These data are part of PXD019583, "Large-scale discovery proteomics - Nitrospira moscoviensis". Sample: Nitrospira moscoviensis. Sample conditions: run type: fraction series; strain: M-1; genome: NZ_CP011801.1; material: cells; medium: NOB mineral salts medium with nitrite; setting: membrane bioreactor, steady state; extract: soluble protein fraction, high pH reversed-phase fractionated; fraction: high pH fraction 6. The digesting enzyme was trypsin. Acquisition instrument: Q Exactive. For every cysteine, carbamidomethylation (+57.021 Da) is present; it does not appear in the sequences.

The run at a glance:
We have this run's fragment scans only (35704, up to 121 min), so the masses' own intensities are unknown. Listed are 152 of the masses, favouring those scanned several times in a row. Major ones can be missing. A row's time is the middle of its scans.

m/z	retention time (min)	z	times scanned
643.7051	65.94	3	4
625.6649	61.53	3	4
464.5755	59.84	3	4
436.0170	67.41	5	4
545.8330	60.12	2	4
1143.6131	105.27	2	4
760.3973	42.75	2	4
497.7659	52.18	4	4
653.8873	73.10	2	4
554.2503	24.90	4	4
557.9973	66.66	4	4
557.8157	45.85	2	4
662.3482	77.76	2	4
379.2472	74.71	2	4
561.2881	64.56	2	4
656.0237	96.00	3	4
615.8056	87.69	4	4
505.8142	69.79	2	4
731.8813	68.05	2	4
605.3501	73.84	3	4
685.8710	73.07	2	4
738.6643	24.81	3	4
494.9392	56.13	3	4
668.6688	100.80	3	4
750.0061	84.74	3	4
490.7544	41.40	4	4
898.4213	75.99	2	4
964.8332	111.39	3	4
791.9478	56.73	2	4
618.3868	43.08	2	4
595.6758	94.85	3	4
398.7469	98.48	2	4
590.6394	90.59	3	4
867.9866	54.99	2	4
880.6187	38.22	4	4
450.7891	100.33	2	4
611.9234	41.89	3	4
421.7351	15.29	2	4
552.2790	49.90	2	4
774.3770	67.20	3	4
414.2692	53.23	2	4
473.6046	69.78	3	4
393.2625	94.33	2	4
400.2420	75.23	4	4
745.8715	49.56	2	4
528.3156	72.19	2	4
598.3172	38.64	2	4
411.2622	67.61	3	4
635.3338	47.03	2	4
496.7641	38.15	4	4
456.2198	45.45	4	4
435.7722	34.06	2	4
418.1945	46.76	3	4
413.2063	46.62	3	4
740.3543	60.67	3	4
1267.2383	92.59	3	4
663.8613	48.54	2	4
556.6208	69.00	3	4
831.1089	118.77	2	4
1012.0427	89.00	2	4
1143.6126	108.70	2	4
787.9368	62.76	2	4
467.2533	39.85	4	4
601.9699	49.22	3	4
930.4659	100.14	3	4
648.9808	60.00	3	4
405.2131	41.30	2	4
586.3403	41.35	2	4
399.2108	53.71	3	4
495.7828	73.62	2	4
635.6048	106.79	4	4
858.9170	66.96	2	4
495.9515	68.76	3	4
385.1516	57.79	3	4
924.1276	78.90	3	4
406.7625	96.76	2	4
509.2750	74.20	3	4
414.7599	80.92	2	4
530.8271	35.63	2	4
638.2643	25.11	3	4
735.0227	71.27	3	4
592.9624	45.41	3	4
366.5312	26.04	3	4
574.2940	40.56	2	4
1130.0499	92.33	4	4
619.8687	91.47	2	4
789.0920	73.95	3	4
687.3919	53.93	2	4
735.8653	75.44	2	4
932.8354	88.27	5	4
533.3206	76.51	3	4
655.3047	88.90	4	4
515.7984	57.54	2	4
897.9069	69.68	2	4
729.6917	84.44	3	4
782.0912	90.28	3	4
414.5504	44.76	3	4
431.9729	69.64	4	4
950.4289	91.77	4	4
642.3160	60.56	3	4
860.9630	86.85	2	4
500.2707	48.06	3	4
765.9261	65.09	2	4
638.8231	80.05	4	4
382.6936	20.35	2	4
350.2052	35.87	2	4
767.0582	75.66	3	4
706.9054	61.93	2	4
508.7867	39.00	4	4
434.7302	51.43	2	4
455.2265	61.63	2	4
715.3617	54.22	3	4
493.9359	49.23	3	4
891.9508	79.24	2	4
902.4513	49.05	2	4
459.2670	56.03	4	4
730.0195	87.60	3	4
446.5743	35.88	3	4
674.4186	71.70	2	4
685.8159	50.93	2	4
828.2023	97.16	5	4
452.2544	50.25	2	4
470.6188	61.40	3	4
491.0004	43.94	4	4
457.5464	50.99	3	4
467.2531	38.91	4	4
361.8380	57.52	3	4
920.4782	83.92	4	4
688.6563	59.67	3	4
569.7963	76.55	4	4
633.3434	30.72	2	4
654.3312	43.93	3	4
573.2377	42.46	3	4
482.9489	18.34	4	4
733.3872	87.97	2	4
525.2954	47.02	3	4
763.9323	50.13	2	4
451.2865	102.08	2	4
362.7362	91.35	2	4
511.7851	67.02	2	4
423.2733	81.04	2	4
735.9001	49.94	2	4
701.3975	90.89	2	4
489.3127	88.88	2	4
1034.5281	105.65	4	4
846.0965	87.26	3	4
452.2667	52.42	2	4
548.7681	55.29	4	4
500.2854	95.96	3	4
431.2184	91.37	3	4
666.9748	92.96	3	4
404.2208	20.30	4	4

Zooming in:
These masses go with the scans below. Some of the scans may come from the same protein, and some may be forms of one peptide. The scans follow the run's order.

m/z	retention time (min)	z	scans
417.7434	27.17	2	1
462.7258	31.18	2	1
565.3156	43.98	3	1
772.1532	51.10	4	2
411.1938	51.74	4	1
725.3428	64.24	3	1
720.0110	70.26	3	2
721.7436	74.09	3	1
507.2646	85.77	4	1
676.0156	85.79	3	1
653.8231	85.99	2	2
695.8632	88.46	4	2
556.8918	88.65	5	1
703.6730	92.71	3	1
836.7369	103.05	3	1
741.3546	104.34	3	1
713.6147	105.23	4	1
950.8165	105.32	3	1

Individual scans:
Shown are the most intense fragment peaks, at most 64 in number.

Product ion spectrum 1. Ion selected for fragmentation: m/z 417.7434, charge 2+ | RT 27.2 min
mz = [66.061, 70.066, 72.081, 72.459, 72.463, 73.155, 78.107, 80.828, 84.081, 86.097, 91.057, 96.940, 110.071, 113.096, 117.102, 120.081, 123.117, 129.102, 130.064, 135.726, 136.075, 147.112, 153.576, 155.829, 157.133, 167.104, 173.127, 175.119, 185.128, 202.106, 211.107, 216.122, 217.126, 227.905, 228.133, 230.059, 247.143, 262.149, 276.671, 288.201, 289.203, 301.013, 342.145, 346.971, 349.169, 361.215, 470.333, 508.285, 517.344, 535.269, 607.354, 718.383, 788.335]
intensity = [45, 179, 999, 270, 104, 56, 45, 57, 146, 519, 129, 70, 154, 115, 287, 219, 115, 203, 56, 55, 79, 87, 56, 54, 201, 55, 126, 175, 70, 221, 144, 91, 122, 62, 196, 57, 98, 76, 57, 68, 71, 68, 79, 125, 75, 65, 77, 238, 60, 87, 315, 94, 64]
Putative IDs: {"VQVFVSR": "99%"}
Protein: Uncharacterized protein (NITMOv2_1370, A0A0K2GB31)
Peak annotations: 72.081 V immonium | 120.081 F immonium | 175.119 y1 | 211.107 b2-17 | 228.133 b2 | 262.149 y2 | 361.215 y3 | 508.285 y4 | 607.354 y5 | 718.383 y6-17

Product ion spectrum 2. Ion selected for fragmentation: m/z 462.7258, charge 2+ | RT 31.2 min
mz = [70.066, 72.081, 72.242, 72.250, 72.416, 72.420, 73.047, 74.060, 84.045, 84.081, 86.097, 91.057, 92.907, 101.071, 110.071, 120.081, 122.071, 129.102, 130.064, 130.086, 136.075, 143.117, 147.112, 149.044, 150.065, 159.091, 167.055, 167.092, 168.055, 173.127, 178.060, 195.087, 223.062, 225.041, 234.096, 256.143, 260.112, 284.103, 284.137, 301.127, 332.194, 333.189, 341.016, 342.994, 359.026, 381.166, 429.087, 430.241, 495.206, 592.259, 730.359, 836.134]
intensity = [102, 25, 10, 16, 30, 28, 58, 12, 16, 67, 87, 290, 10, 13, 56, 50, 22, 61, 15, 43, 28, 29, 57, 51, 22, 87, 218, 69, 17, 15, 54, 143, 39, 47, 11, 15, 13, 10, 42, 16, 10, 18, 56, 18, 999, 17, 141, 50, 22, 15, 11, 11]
Putative IDs: {"GHWNPWK": "99%"}
Protein: Heat shock protein, Hsp20 family (NITMOv2_3932, A0A0K2GI74)
Peak annotations: 70.066 P immonium | 84.081 K-17 immonium | 110.071 H immonium | 129.102 y1-18 | 130.086 y1-17 | 147.112 y1 | 159.091 W immonium | 167.092 a2 | 195.087 b2 | 333.189 y2 | 381.166 b3 | 430.241 y3 | 495.206 b4 | 592.259 b5 | 730.359 y5

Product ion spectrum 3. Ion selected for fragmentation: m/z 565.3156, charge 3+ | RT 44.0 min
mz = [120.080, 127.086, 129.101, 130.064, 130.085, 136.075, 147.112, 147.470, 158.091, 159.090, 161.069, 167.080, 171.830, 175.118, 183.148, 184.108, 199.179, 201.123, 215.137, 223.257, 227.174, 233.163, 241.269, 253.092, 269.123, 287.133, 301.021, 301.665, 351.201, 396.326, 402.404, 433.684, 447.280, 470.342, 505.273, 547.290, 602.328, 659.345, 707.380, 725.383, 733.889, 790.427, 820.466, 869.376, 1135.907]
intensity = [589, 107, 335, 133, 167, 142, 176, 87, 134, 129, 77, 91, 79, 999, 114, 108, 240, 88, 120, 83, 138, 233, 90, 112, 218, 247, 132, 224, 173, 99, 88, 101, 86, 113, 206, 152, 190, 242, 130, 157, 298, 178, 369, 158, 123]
Putative IDs: {"LLGPRPADLTGPSTAAR at M+1": "90%"}
Protein: Putative Cytochrome c55x (NITMOv2_3963, A0A0K2GIA5)
Peak annotations: 158.091 y1-17 | 175.118 y1 | 199.179 a2 | 215.137 internal LT | 227.174 b2 | 301.665 y6^2 | 505.273 y5 | 602.328 y6 | 659.345 y7 | 725.383 y15-17^2 | 733.889 y15^2 | 790.427 y16^2 | 820.466 b8

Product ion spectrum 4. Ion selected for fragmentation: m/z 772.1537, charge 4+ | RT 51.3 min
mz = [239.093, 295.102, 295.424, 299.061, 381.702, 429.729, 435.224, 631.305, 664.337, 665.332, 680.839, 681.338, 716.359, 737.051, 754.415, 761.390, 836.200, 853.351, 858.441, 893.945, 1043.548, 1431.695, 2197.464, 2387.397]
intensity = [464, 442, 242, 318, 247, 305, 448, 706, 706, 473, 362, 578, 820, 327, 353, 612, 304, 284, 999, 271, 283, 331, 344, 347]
Putative IDs: {"VAHGCTVHQSIAVAPTVGITLNPPPPHDAK at M+1": "60%"}
Protein: OsmC family protein (NITMOv2_3956, A0A0K2GHA5), if the peptide is right
Peak annotations: 429.729 y8^2 | 631.305 b12^2 | 664.337 y6 | 680.839 b13^2 | 681.338 b13^2 M+1 | 716.359 b14^2 | 761.390 y7 | 858.441 y8

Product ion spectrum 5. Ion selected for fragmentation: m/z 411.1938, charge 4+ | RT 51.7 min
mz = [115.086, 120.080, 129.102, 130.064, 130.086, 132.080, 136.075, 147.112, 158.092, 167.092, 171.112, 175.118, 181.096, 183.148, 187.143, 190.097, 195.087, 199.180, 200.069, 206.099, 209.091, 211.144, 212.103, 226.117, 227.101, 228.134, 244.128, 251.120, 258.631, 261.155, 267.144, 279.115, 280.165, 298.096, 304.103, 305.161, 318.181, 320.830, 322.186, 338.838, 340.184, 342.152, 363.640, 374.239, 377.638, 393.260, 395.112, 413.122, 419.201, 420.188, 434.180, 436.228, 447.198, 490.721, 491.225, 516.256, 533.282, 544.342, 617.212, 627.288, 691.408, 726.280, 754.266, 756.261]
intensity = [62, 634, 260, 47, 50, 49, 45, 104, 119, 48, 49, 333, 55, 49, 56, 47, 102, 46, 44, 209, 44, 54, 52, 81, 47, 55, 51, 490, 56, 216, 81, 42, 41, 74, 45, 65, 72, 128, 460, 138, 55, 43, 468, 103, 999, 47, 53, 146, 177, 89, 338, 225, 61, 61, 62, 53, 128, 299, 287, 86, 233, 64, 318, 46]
Putative IDs: {"HCDFGHIIEPNFR": "99%"}
Protein: Uncharacterized protein (NITMOv2_1370, A0A0K2GB31)
Peak annotations: 120.080 F immonium | 158.092 y1-17 | 167.092 internal GH-28 | 175.118 y1 | 195.087 internal GH | 209.091 internal EP-18 | 212.103 internal PN | 227.101 internal EP | 258.631 y4-17^2 | 267.144 y4^2 | 298.096 b2 | 305.161 y2-17 | 322.186 y2 | 340.184 internal IEP | 342.152 internal FGH | 377.638 b6^2 | 395.112 b3-18 | 413.122 b3 | 419.201 y3-17 | 434.180 b7^2 | 436.228 y3 | 490.721 b8^2 | 491.225 b8^2 M+1 | 516.256 y4-17 | 533.282 y4 | 617.212 b5 | 754.266 b6

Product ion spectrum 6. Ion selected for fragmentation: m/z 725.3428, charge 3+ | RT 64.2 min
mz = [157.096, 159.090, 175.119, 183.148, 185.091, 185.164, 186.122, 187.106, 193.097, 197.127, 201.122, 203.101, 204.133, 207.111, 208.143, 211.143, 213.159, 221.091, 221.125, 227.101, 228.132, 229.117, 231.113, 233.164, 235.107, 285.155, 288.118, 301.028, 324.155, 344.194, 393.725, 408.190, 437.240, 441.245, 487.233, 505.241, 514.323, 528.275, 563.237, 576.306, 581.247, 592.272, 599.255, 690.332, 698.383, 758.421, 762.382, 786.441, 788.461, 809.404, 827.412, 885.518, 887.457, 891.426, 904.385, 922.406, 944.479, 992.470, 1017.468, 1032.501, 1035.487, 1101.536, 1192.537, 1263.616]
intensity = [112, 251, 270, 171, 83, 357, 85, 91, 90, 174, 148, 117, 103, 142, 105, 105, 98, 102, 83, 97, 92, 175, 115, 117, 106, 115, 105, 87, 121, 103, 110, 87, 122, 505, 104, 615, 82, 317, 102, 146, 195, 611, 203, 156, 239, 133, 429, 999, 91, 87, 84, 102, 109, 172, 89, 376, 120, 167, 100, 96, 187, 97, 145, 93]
Putative IDs: {"WSHTSPPEIFTEGISPGM(ox)GK": "99%"}
Protein: Uncharacterized protein (NITMOv2_1370, A0A0K2GB31)
Peak annotations: 159.090 W immonium | 186.122 y2-18 | 187.106 y2-17 | 204.133 y2 | 288.118 internal TEG | 324.155 internal PPE | 344.194 y4-64 | 408.190 y4 | 437.240 internal PPEI | 441.245 y5-64 | 505.241 y5 | 528.275 y6-64 | 581.247 b5-18 | 592.272 y6 | 599.255 b5 | 698.383 y8-64 | 762.382 y8 | 891.426 y9 | 904.385 b8-18 | 922.406 b8 | 992.470 y10 | 1017.468 b9-18 | 1035.487 b9

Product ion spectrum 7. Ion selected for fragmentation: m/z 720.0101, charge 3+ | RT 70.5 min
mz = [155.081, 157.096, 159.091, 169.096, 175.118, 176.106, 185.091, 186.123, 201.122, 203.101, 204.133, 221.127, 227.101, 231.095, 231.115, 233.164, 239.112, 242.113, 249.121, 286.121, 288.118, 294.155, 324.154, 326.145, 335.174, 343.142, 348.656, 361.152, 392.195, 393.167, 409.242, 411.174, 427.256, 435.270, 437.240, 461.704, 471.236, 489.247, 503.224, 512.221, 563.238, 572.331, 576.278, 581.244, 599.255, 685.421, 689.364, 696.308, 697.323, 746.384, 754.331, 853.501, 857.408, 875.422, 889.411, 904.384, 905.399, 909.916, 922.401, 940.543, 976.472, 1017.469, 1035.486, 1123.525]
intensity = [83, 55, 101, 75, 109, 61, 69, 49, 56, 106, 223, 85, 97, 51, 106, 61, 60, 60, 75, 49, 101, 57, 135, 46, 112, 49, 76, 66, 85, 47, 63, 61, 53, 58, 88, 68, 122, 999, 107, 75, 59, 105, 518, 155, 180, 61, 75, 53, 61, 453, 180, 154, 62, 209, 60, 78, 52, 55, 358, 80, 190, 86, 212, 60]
Relative to scan 6, this peptide measures about 16.00 Da lighter. Recurring here: scan 6's b5, b8, b9 and y2. Moved by the same mass: scan 6's y4 to 392.195, y5 to 489.247, y6 to 576.278, y8 to 746.384, y9 to 875.422.
Putative IDs: {"WSHTSPPEIFTEGISPGMGK": "99%"}
Protein: Uncharacterized protein (NITMOv2_1370, A0A0K2GB31)
Peak annotations: 155.081 internal PG | 157.096 internal SP-28 | 159.091 W immonium | 185.091 internal SP | 186.123 y2-18 | 201.122 internal IS | 203.101 internal TE-28 | 204.133 y2 | 221.127 internal FT-28 | 227.101 internal PE | 231.095 internal TE | 239.112 internal HT | 242.113 internal SPG | 249.121 internal FT | 286.121 internal PGM | 288.118 internal TEG | 324.154 internal PPE | 326.145 internal SHT | 335.174 y3 | 343.142 internal PGMG | 348.656 b6^2 | 392.195 y4 | 393.167 b3-18 | 411.174 b3 | 437.240 internal PPEI | 461.704 b8^2 | 489.247 y5 | 512.221 b4 | 576.278 y6 | 581.244 b5-18 | 599.255 b5 | 689.364 y7 | 696.308 b6 | 746.384 y8 | 857.408 y9-18 | 875.422 y9 | 904.384 b8-18 | 922.401 b8 | 976.472 y10 | 1017.469 b9-18 | 1035.486 b9

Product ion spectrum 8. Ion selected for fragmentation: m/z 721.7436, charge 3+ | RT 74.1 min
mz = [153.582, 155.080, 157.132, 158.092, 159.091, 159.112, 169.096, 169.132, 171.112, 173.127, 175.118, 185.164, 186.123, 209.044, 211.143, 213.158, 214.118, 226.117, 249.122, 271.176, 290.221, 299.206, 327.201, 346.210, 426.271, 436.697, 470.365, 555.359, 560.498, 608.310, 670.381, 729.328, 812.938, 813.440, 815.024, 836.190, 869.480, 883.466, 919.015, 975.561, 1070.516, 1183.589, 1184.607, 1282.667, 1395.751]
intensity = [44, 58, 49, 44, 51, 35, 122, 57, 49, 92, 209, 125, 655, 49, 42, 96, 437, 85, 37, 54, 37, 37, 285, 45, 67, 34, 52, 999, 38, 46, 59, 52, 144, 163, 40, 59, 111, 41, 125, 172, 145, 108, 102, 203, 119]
Putative IDs: {"NVIVIGASNRQDLIDPAVLR": "90%"}
Protein: Proteasome-associated ATPase (arc, A0A0K2GG68)
Peak annotations: 158.092 y1-17 | 169.096 internal PA | 171.112 internal IG | 175.118 y1 | 185.164 internal VI-28 | 186.123 a2 | 213.158 internal VI | 214.118 b2 | 271.176 y2-17 | 299.206 a3 | 327.201 b3 | 426.271 b4 | 555.359 y5 | 670.381 y6 | 812.938 y15^2 | 813.440 y15^2 M+1 | 869.480 y16^2 | 919.015 y17^2 | 975.561 y18^2

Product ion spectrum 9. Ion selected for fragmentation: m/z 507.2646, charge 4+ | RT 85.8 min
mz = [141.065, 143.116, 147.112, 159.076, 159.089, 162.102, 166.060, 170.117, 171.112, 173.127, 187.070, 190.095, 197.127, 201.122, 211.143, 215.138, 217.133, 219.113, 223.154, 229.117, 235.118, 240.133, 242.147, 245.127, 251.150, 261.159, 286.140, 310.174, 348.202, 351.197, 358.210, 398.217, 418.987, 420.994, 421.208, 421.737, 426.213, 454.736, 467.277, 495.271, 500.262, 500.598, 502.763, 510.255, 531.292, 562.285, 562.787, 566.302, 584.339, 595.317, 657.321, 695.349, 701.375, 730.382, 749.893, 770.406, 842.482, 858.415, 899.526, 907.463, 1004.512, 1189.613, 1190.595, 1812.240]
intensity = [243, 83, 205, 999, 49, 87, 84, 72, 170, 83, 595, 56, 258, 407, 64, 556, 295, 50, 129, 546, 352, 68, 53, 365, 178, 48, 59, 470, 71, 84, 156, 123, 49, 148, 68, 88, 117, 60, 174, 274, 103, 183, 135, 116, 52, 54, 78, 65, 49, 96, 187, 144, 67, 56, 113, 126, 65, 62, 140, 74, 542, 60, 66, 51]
Putative IDs: {"DAVELPFLHPHLFAEYK": "99%"}
Protein: Proteasome-associated ATPase (arc, A0A0K2GG68)
Peak annotations: 147.112 y1 | 159.076 a2 | 187.070 b2 | 286.140 b3 | 310.174 y2 | 348.202 internal LHP | 358.210 internal LPF | 398.217 internal FLH | 421.208 y3-18 | 495.271 internal PFLH | 500.262 y12^3 | 500.598 y12^3 M+1 | 502.763 y8^2 | 510.255 y4 | 562.285 y9-18^2 | 562.787 y9-17^2 | 566.302 internal PHLFA | 657.321 y5 | 695.349 internal PHLFAE | 701.375 y11^2 | 749.893 y12^2 | 770.406 y6 | 907.463 y7 | 1004.512 y8

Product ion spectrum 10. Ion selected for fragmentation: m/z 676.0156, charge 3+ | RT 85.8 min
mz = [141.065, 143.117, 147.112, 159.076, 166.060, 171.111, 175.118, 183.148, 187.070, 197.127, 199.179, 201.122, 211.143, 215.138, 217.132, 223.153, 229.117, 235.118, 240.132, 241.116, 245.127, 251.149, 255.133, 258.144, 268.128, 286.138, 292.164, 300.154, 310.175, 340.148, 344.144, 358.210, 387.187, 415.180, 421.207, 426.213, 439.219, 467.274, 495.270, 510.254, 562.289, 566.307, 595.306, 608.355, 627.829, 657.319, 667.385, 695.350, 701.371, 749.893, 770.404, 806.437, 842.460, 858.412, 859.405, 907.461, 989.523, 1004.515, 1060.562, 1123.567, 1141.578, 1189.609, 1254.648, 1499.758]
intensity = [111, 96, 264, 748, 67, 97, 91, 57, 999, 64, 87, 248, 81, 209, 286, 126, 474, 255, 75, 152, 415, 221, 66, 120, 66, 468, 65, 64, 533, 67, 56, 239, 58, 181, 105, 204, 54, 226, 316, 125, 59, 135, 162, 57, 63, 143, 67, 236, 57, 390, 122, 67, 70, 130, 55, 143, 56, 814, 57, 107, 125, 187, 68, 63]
Same neutral mass as scan 9, at another charge and at about the same time. Shared peaks include scan 9's y2, y4, y5, y6, y7, y8, y11^2 and y12^2.
Putative IDs: {"DAVELPFLHPHLFAEYK": "99%"}
Protein: Proteasome-associated ATPase (arc, A0A0K2GG68)
Peak annotations: 143.117 internal AV-28 | 147.112 y1 | 159.076 a2 | 171.111 internal AV | 183.148 internal LP-28 | 187.070 b2 | 201.122 internal VE-28 | 211.143 internal LP | 217.132 internal PF-28 | 223.153 internal LH-28 | 229.117 internal VE | 235.118 internal HP | 245.127 internal PF | 251.149 internal LH | 258.144 a3 | 268.128 b3-18 | 286.138 b3 | 292.164 y2-18 | 300.154 internal AVE | 310.175 y2 | 358.210 internal LPF | 387.187 a4 | 415.180 b4 | 421.207 y3-18 | 439.219 y3 | 495.270 internal PFLH | 510.254 y4 | 562.289 y9-18^2 | 566.307 internal PHLFA | 627.829 y10^2 | 657.319 y5 | 695.350 internal PHLFAE | 701.371 y11^2 | 749.893 y12^2 | 770.404 y6 | 806.437 y13^2 | 907.461 y7 | 1004.515 y8 | 1123.567 y9-18 | 1141.578 y9 | 1254.648 y10

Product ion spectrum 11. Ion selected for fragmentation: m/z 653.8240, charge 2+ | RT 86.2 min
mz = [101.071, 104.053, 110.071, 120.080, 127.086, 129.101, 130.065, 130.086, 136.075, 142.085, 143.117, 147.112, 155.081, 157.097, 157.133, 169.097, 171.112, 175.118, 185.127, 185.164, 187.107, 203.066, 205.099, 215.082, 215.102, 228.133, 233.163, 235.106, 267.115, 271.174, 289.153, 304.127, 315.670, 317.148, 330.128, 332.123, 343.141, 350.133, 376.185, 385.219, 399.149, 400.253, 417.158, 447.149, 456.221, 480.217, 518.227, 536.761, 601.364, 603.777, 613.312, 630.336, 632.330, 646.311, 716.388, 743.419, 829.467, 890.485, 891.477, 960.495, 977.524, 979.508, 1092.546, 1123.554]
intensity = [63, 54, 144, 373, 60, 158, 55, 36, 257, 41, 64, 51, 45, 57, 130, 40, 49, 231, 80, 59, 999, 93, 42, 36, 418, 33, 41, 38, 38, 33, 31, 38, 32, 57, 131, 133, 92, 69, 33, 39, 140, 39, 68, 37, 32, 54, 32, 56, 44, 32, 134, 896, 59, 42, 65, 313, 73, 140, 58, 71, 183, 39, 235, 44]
Putative IDs: {"DVDSFLPMNLR": "99%"}
Protein: Uncharacterized protein (NITMOv2_1370, A0A0K2GB31)
Peak annotations: 104.053 M immonium | 120.080 F immonium | 175.118 y1 | 187.107 a2 | 203.066 internal DS | 215.102 b2 | 228.133 internal NL | 235.106 internal SF | 271.174 y2-17 | 315.670 y5^2 | 330.128 b3 | 332.123 internal DSF-18 | 343.141 internal PMN | 350.133 internal DSF | 385.219 y3-17 | 399.149 b4-18 | 417.158 b4 | 613.312 y5-17 | 630.336 y5 | 743.419 y6 | 890.485 y7 | 960.495 y8-17 | 977.524 y8 | 1092.546 y9

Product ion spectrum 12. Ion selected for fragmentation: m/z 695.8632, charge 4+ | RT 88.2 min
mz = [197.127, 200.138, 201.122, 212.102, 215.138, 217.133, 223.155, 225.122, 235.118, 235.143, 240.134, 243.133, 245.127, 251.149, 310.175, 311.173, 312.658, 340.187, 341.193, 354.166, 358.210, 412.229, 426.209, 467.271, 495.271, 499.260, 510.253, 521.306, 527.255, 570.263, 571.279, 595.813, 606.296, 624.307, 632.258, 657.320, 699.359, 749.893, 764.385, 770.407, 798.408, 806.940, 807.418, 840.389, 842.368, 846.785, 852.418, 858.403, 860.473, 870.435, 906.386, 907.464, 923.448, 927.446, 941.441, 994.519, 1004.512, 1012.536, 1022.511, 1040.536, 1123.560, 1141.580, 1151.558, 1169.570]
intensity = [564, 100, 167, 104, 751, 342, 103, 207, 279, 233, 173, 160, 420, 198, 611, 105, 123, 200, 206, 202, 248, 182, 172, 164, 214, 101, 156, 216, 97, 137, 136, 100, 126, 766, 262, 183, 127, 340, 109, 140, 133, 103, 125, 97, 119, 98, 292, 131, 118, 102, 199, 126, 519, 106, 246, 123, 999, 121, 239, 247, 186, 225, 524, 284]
Relative to scan 9, the neutral mass is about 754.39 Da heavier. Recurring here: that scan's y2, y4, y5, y6, y7, y8 and y12^2. Shifted by that mass: scan 9's b3 to 1040.536 (b9 here).
Putative IDs: {"ELEQVRDAVELPFLHPHLFAEYK": "99%"}
Protein: Proteasome-associated ATPase (arc, A0A0K2GG68)
Peak annotations: 215.138 a2 | 217.133 internal PF-28 | 223.155 internal LH-28 | 225.122 b2-18 | 235.118 internal HP | 243.133 b2 | 245.127 internal PF | 251.149 internal LH | 310.175 y2 | 340.187 internal ELP | 354.166 b3-18 | 358.210 internal LPF | 495.271 internal PFLH | 499.260 internal QVRD | 510.253 y4 | 657.320 y5 | 749.893 y12^2 | 770.407 y6 | 846.785 y21^3 | 852.418 b7-18 | 870.435 b7 | 907.464 y7 | 923.448 b8-18 | 1004.512 y8 | 1012.536 a9 | 1022.511 b9-18 | 1040.536 b9 | 1123.560 y9-18 | 1141.580 y9 | 1151.558 b10-18 | 1169.570 b10

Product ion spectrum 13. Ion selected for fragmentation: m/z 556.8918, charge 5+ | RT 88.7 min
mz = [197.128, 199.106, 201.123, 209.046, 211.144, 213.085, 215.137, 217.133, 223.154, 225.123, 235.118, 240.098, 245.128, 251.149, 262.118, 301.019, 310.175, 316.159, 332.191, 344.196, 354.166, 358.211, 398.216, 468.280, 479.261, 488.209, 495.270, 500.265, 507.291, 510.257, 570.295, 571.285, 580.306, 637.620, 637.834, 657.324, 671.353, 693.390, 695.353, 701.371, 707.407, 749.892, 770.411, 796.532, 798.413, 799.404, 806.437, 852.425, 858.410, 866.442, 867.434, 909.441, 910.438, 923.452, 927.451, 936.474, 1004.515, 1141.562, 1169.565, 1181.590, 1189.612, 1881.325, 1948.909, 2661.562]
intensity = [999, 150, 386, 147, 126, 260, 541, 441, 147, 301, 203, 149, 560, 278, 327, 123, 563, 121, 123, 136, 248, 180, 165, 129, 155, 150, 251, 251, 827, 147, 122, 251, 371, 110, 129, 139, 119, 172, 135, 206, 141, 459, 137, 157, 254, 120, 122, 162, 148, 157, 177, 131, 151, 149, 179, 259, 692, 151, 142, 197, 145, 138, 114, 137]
Same neutral mass as scan 12, in a different charge state and at about the same time. Recurring here: scan 12's b10, y2, y4, y5, y6, y8, y9 and y12^2.
Putative IDs: {"ELEQVRDAVELPFLHPHLFAEYK": "90%"}
Protein: Proteasome-associated ATPase (arc, A0A0K2GG68)
Peak annotations: 215.137 a2 | 225.123 b2-18 | 310.175 y2 | 354.166 b3-18 | 358.211 internal LPF | 398.216 internal FLH | 495.270 internal PFLH | 500.265 y12^3 | 510.257 y4 | 571.285 y9^2 | 657.324 y5 | 695.353 internal PHLFAE | 701.371 y11^2 | 749.892 y12^2 | 770.411 y6 | 806.437 y13^2 | 852.425 b7-18 | 923.452 b8-18 | 1004.515 y8 | 1141.562 y9 | 1169.565 b10

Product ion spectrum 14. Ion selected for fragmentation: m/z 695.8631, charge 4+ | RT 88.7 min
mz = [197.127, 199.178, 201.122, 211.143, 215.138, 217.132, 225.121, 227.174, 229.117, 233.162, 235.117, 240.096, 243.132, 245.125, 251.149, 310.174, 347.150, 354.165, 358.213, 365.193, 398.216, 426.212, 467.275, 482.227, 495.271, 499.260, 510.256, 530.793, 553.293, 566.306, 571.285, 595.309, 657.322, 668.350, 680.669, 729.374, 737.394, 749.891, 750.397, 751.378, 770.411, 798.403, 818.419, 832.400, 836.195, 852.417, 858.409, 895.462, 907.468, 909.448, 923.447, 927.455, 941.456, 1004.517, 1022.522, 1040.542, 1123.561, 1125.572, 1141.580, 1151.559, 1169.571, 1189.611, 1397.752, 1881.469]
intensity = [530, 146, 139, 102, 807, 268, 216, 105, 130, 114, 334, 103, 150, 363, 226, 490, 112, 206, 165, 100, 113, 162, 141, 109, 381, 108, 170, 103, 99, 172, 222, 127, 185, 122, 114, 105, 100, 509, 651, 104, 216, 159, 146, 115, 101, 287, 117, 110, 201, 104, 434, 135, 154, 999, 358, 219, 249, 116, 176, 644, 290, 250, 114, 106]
The same precursor as scan 12 and at about the same time. Shared peaks include that scan's y2, y4, y5, y6, y7, y8, y9 and y12^2.
Putative IDs: {"ELEQVRDAVELPFLHPHLFAEYK": "99%"}
Protein: Proteasome-associated ATPase (arc, A0A0K2GG68)
Peak annotations: 201.122 internal VE-28 | 211.143 internal LP | 215.138 a2 | 217.132 internal PF-28 | 225.121 b2-18 | 229.117 internal VE | 235.117 internal HP | 243.132 b2 | 245.125 internal PF | 251.149 internal LH | 310.174 y2 | 354.165 b3-18 | 358.213 internal LPF | 398.216 internal FLH | 482.227 b4-18 | 495.271 internal PFLH | 499.260 internal QVRD | 510.256 y4 | 566.306 internal PHLFA | 571.285 y9^2 | 657.322 y5 | 737.394 b6-18 | 749.891 y12^2 | 750.397 y12^2 M+1 | 770.411 y6 | 852.417 b7-18 | 907.468 y7 | 923.447 b8-18 | 941.456 b8 | 1004.517 y8 | 1022.522 b9-18 | 1040.542 b9 | 1123.561 y9-18 | 1141.580 y9 | 1151.559 b10-18 | 1169.571 b10

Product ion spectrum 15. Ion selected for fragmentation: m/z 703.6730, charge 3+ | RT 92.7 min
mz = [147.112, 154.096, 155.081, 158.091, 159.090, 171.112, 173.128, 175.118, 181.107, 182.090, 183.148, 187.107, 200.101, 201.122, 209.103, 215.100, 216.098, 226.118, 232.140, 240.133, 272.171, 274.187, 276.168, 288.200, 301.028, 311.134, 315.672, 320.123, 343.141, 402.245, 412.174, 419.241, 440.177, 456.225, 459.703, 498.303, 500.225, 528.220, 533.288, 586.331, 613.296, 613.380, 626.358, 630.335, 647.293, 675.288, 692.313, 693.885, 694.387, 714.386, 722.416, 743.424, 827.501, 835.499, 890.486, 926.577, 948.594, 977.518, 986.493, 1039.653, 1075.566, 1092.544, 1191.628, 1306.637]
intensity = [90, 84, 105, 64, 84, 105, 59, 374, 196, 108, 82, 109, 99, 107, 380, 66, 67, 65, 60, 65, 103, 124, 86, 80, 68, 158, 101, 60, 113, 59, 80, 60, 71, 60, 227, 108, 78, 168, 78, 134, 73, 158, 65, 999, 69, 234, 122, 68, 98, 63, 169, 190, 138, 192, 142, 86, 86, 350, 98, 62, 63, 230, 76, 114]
Compared with scan 11, this peptide measures about 802.36 Da heavier. Shared peaks include that scan's y1, y5, y5^2, y6, y7, y8 and y9.
Putative IDs: {"HADGFFKDVDSFLPMNLR": "99%"}
Protein: Uncharacterized protein (NITMOv2_1370, A0A0K2GB31)
Peak annotations: 158.091 y1-17 | 175.118 y1 | 181.107 a2 | 187.107 internal DV-28 | 209.103 b2 | 215.100 internal DV | 276.168 internal FK | 288.200 y2 | 315.672 y5^2 | 320.123 internal DGF | 343.141 internal PMN | 402.245 y3 | 456.225 internal LPMN | 459.703 b8^2 | 500.225 a5 | 528.220 b5 | 533.288 y4 | 630.335 y5 | 647.293 a6 | 675.288 b6 | 743.424 y6 | 890.486 y7 | 977.518 y8 | 986.493 y17^2 | 1092.544 y9 | 1191.628 y10 | 1306.637 y11

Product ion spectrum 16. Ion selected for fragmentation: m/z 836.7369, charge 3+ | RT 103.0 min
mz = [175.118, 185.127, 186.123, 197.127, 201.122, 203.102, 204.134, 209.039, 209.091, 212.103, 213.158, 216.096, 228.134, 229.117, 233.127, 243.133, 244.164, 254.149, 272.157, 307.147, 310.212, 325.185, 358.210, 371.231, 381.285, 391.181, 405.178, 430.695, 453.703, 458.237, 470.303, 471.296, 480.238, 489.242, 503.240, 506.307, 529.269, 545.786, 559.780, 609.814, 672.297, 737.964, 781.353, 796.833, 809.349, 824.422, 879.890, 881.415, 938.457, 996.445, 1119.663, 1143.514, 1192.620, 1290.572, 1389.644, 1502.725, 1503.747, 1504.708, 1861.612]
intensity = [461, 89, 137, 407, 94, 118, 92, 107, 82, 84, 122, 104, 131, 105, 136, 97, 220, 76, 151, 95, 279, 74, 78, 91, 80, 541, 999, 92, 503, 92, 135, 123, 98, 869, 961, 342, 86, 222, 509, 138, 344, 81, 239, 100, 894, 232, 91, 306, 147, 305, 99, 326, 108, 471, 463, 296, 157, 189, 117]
Putative IDs: {"ERAEEGHPVIVFFDEMDALFR at M+1": "99%"}
Protein: Proteasome-associated ATPase (arc, A0A0K2GG68)
Peak annotations: 175.118 y1 | 185.127 internal AL | 197.127 internal PV | 213.158 internal VI | 310.212 internal PVI | 405.178 b7^2 | 453.703 b8^2 | 503.240 b9^2 | 506.307 y4 | 559.780 b10^2 | 672.297 b6 | 781.353 a7 | 809.349 b7 | 881.415 y7 | 938.457 y16-17^2 | 996.445 y8 | 1143.514 y9 | 1290.572 y10 | 1389.644 y11 | 1502.725 y12

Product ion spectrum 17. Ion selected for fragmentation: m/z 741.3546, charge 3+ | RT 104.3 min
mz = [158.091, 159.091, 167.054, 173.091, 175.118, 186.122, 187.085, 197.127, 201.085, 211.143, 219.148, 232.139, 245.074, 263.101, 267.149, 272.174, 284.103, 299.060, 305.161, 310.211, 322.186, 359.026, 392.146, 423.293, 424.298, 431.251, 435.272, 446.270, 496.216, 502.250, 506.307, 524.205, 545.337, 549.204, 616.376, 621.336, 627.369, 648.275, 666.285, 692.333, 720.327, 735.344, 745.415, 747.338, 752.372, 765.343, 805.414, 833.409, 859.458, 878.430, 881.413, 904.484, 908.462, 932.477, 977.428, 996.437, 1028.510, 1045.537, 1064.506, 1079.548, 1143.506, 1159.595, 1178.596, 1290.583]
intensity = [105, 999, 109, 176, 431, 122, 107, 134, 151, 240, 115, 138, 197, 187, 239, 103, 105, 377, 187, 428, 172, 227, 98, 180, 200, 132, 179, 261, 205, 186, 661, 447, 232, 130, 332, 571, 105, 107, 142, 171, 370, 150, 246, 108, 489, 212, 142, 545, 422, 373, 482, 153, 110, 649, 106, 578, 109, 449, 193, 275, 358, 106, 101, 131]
Putative IDs: {"AEEGHPVIVFFDEMDALFR": "99%"}
Protein: Proteasome-associated ATPase (arc, A0A0K2GG68)
Peak annotations: 158.091 y1-17 | 173.091 a2 | 175.118 y1 | 197.127 internal PV | 201.085 b2 | 245.074 internal DE | 263.101 internal FD | 305.161 y2-17 | 310.211 internal PVI | 322.186 y2 | 392.146 internal FDE | 435.272 y3 | 496.216 a5 | 506.307 y4 | 524.205 b5 | 621.336 y5 | 692.333 a7 | 720.327 b7 | 735.344 p-18^3 | 752.372 y6 | 805.414 a8 | 833.409 b8 | 881.413 y7 | 904.484 a9 | 932.477 b9 | 996.437 y8 | 1079.548 b10 | 1143.506 y9 | 1290.583 y10

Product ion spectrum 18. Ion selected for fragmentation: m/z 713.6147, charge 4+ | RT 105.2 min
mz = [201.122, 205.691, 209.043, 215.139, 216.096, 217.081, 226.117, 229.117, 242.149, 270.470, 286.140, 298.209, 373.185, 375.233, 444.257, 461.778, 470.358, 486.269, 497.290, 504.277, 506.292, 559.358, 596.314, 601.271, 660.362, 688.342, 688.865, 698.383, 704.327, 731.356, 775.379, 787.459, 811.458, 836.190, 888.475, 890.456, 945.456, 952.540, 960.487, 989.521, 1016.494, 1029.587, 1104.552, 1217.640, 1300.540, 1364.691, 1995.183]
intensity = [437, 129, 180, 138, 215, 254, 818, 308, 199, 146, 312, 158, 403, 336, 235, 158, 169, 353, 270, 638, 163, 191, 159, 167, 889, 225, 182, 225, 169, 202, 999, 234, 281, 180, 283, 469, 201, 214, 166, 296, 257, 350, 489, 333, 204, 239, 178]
Putative IDs: {"GTGISSDIESTIVPQFLSEIDGVESLR at M+2": "90%"}
Protein: Proteasome-associated ATPase (arc, A0A0K2GG68)
Peak annotations: 216.096 b3 | 286.140 internal IDG | 373.185 internal PQF | 375.233 y3 | 486.269 y4-18 | 504.277 y4 | 660.362 y6 | 731.356 b8 | 775.379 y7 | 888.475 y8 | 1104.552 y10 | 1217.640 y11 | 1364.691 y12

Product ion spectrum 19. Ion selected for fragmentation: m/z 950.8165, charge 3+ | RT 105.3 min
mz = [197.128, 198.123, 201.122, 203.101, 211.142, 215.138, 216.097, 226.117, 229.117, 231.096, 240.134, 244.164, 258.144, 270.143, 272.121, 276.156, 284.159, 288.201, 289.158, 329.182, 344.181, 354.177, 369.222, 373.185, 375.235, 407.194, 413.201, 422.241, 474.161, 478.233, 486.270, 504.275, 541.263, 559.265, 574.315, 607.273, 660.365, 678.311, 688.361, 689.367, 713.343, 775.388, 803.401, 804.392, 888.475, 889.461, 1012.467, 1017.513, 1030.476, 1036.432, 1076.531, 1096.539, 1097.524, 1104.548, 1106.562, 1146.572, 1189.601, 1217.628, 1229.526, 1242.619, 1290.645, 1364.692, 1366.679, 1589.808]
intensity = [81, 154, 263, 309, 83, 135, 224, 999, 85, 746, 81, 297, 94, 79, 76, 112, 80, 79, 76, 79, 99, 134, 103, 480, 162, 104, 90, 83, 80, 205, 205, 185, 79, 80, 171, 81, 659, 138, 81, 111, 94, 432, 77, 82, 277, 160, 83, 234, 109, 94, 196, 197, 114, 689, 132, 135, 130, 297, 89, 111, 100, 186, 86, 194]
Putative IDs: {"GTGISSDIESTIVPQFLSEIDGVESLR at M+1": "99%"}
Protein: Proteasome-associated ATPase (arc, A0A0K2GG68)
Peak annotations: 216.097 b3 | 240.134 internal GIS-18 | 258.144 internal GIS | 272.121 internal DGV | 288.201 y2 | 329.182 b4 | 373.185 internal PQF | 375.235 y3 | 486.270 y4-18 | 504.275 y4 | 660.365 y6 | 713.343 b8-18 | 775.388 y7 | 888.475 y8 | 1017.513 y9 | 1030.476 b11-18 | 1104.548 y10 | 1217.628 y11 | 1242.619 b13-18 | 1364.692 y12 | 1589.808 y14

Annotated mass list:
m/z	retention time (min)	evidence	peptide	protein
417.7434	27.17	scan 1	VQVFVSR	Uncharacterized protein (A0A0K2GB31)
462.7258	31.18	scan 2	GHWNPWK	Heat shock protein, Hsp20 family (A0A0K2GI74)
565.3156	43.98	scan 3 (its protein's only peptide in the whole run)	LLGPRPADLTGPSTAAR at M+1	Putative Cytochrome c55x (A0A0K2GIA5) (rests on one peptide)
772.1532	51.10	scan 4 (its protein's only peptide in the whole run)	VAHGCTVHQSIAVAPTVGITLNPPPPHDAK at M+1 (uncertain)	OsmC family protein (A0A0K2GHA5), if the peptide is right (rests on one peptide)
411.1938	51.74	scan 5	HCDFGHIIEPNFR	Uncharacterized protein (A0A0K2GB31)
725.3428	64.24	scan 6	WSHTSPPEIFTEGISPGM(ox)GK	Uncharacterized protein (A0A0K2GB31)
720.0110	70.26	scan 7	WSHTSPPEIFTEGISPGMGK	Uncharacterized protein (A0A0K2GB31)
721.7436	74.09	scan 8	NVIVIGASNRQDLIDPAVLR	arc
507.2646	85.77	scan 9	DAVELPFLHPHLFAEYK	arc
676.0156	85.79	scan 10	DAVELPFLHPHLFAEYK	arc
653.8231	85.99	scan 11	DVDSFLPMNLR	Uncharacterized protein (A0A0K2GB31)
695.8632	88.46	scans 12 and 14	ELEQVRDAVELPFLHPHLFAEYK	arc
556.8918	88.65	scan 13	ELEQVRDAVELPFLHPHLFAEYK	arc
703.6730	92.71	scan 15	HADGFFKDVDSFLPMNLR	Uncharacterized protein (A0A0K2GB31)
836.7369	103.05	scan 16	ERAEEGHPVIVFFDEMDALFR at M+1	arc
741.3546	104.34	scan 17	AEEGHPVIVFFDEMDALFR	arc
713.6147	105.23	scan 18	GTGISSDIESTIVPQFLSEIDGVESLR at M+2	arc
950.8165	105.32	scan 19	GTGISSDIESTIVPQFLSEIDGVESLR at M+1	arc

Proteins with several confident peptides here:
- Scans 1, 5, 6, 7, 11 and 15: 5 peptides of Uncharacterized protein (NITMOv2_1370, A0A0K2GB31). These scans cover residues 87-93 and 98-148 of its 232 residues.
- Scans 8, 9, 10, 12, 13, 14, 16, 17, 18 and 19: 6 peptides of Proteasome-associated ATPase (arc, A0A0K2GG68). These scans cover residues 246-268, 341-361 and 364-410 of its 589 residues.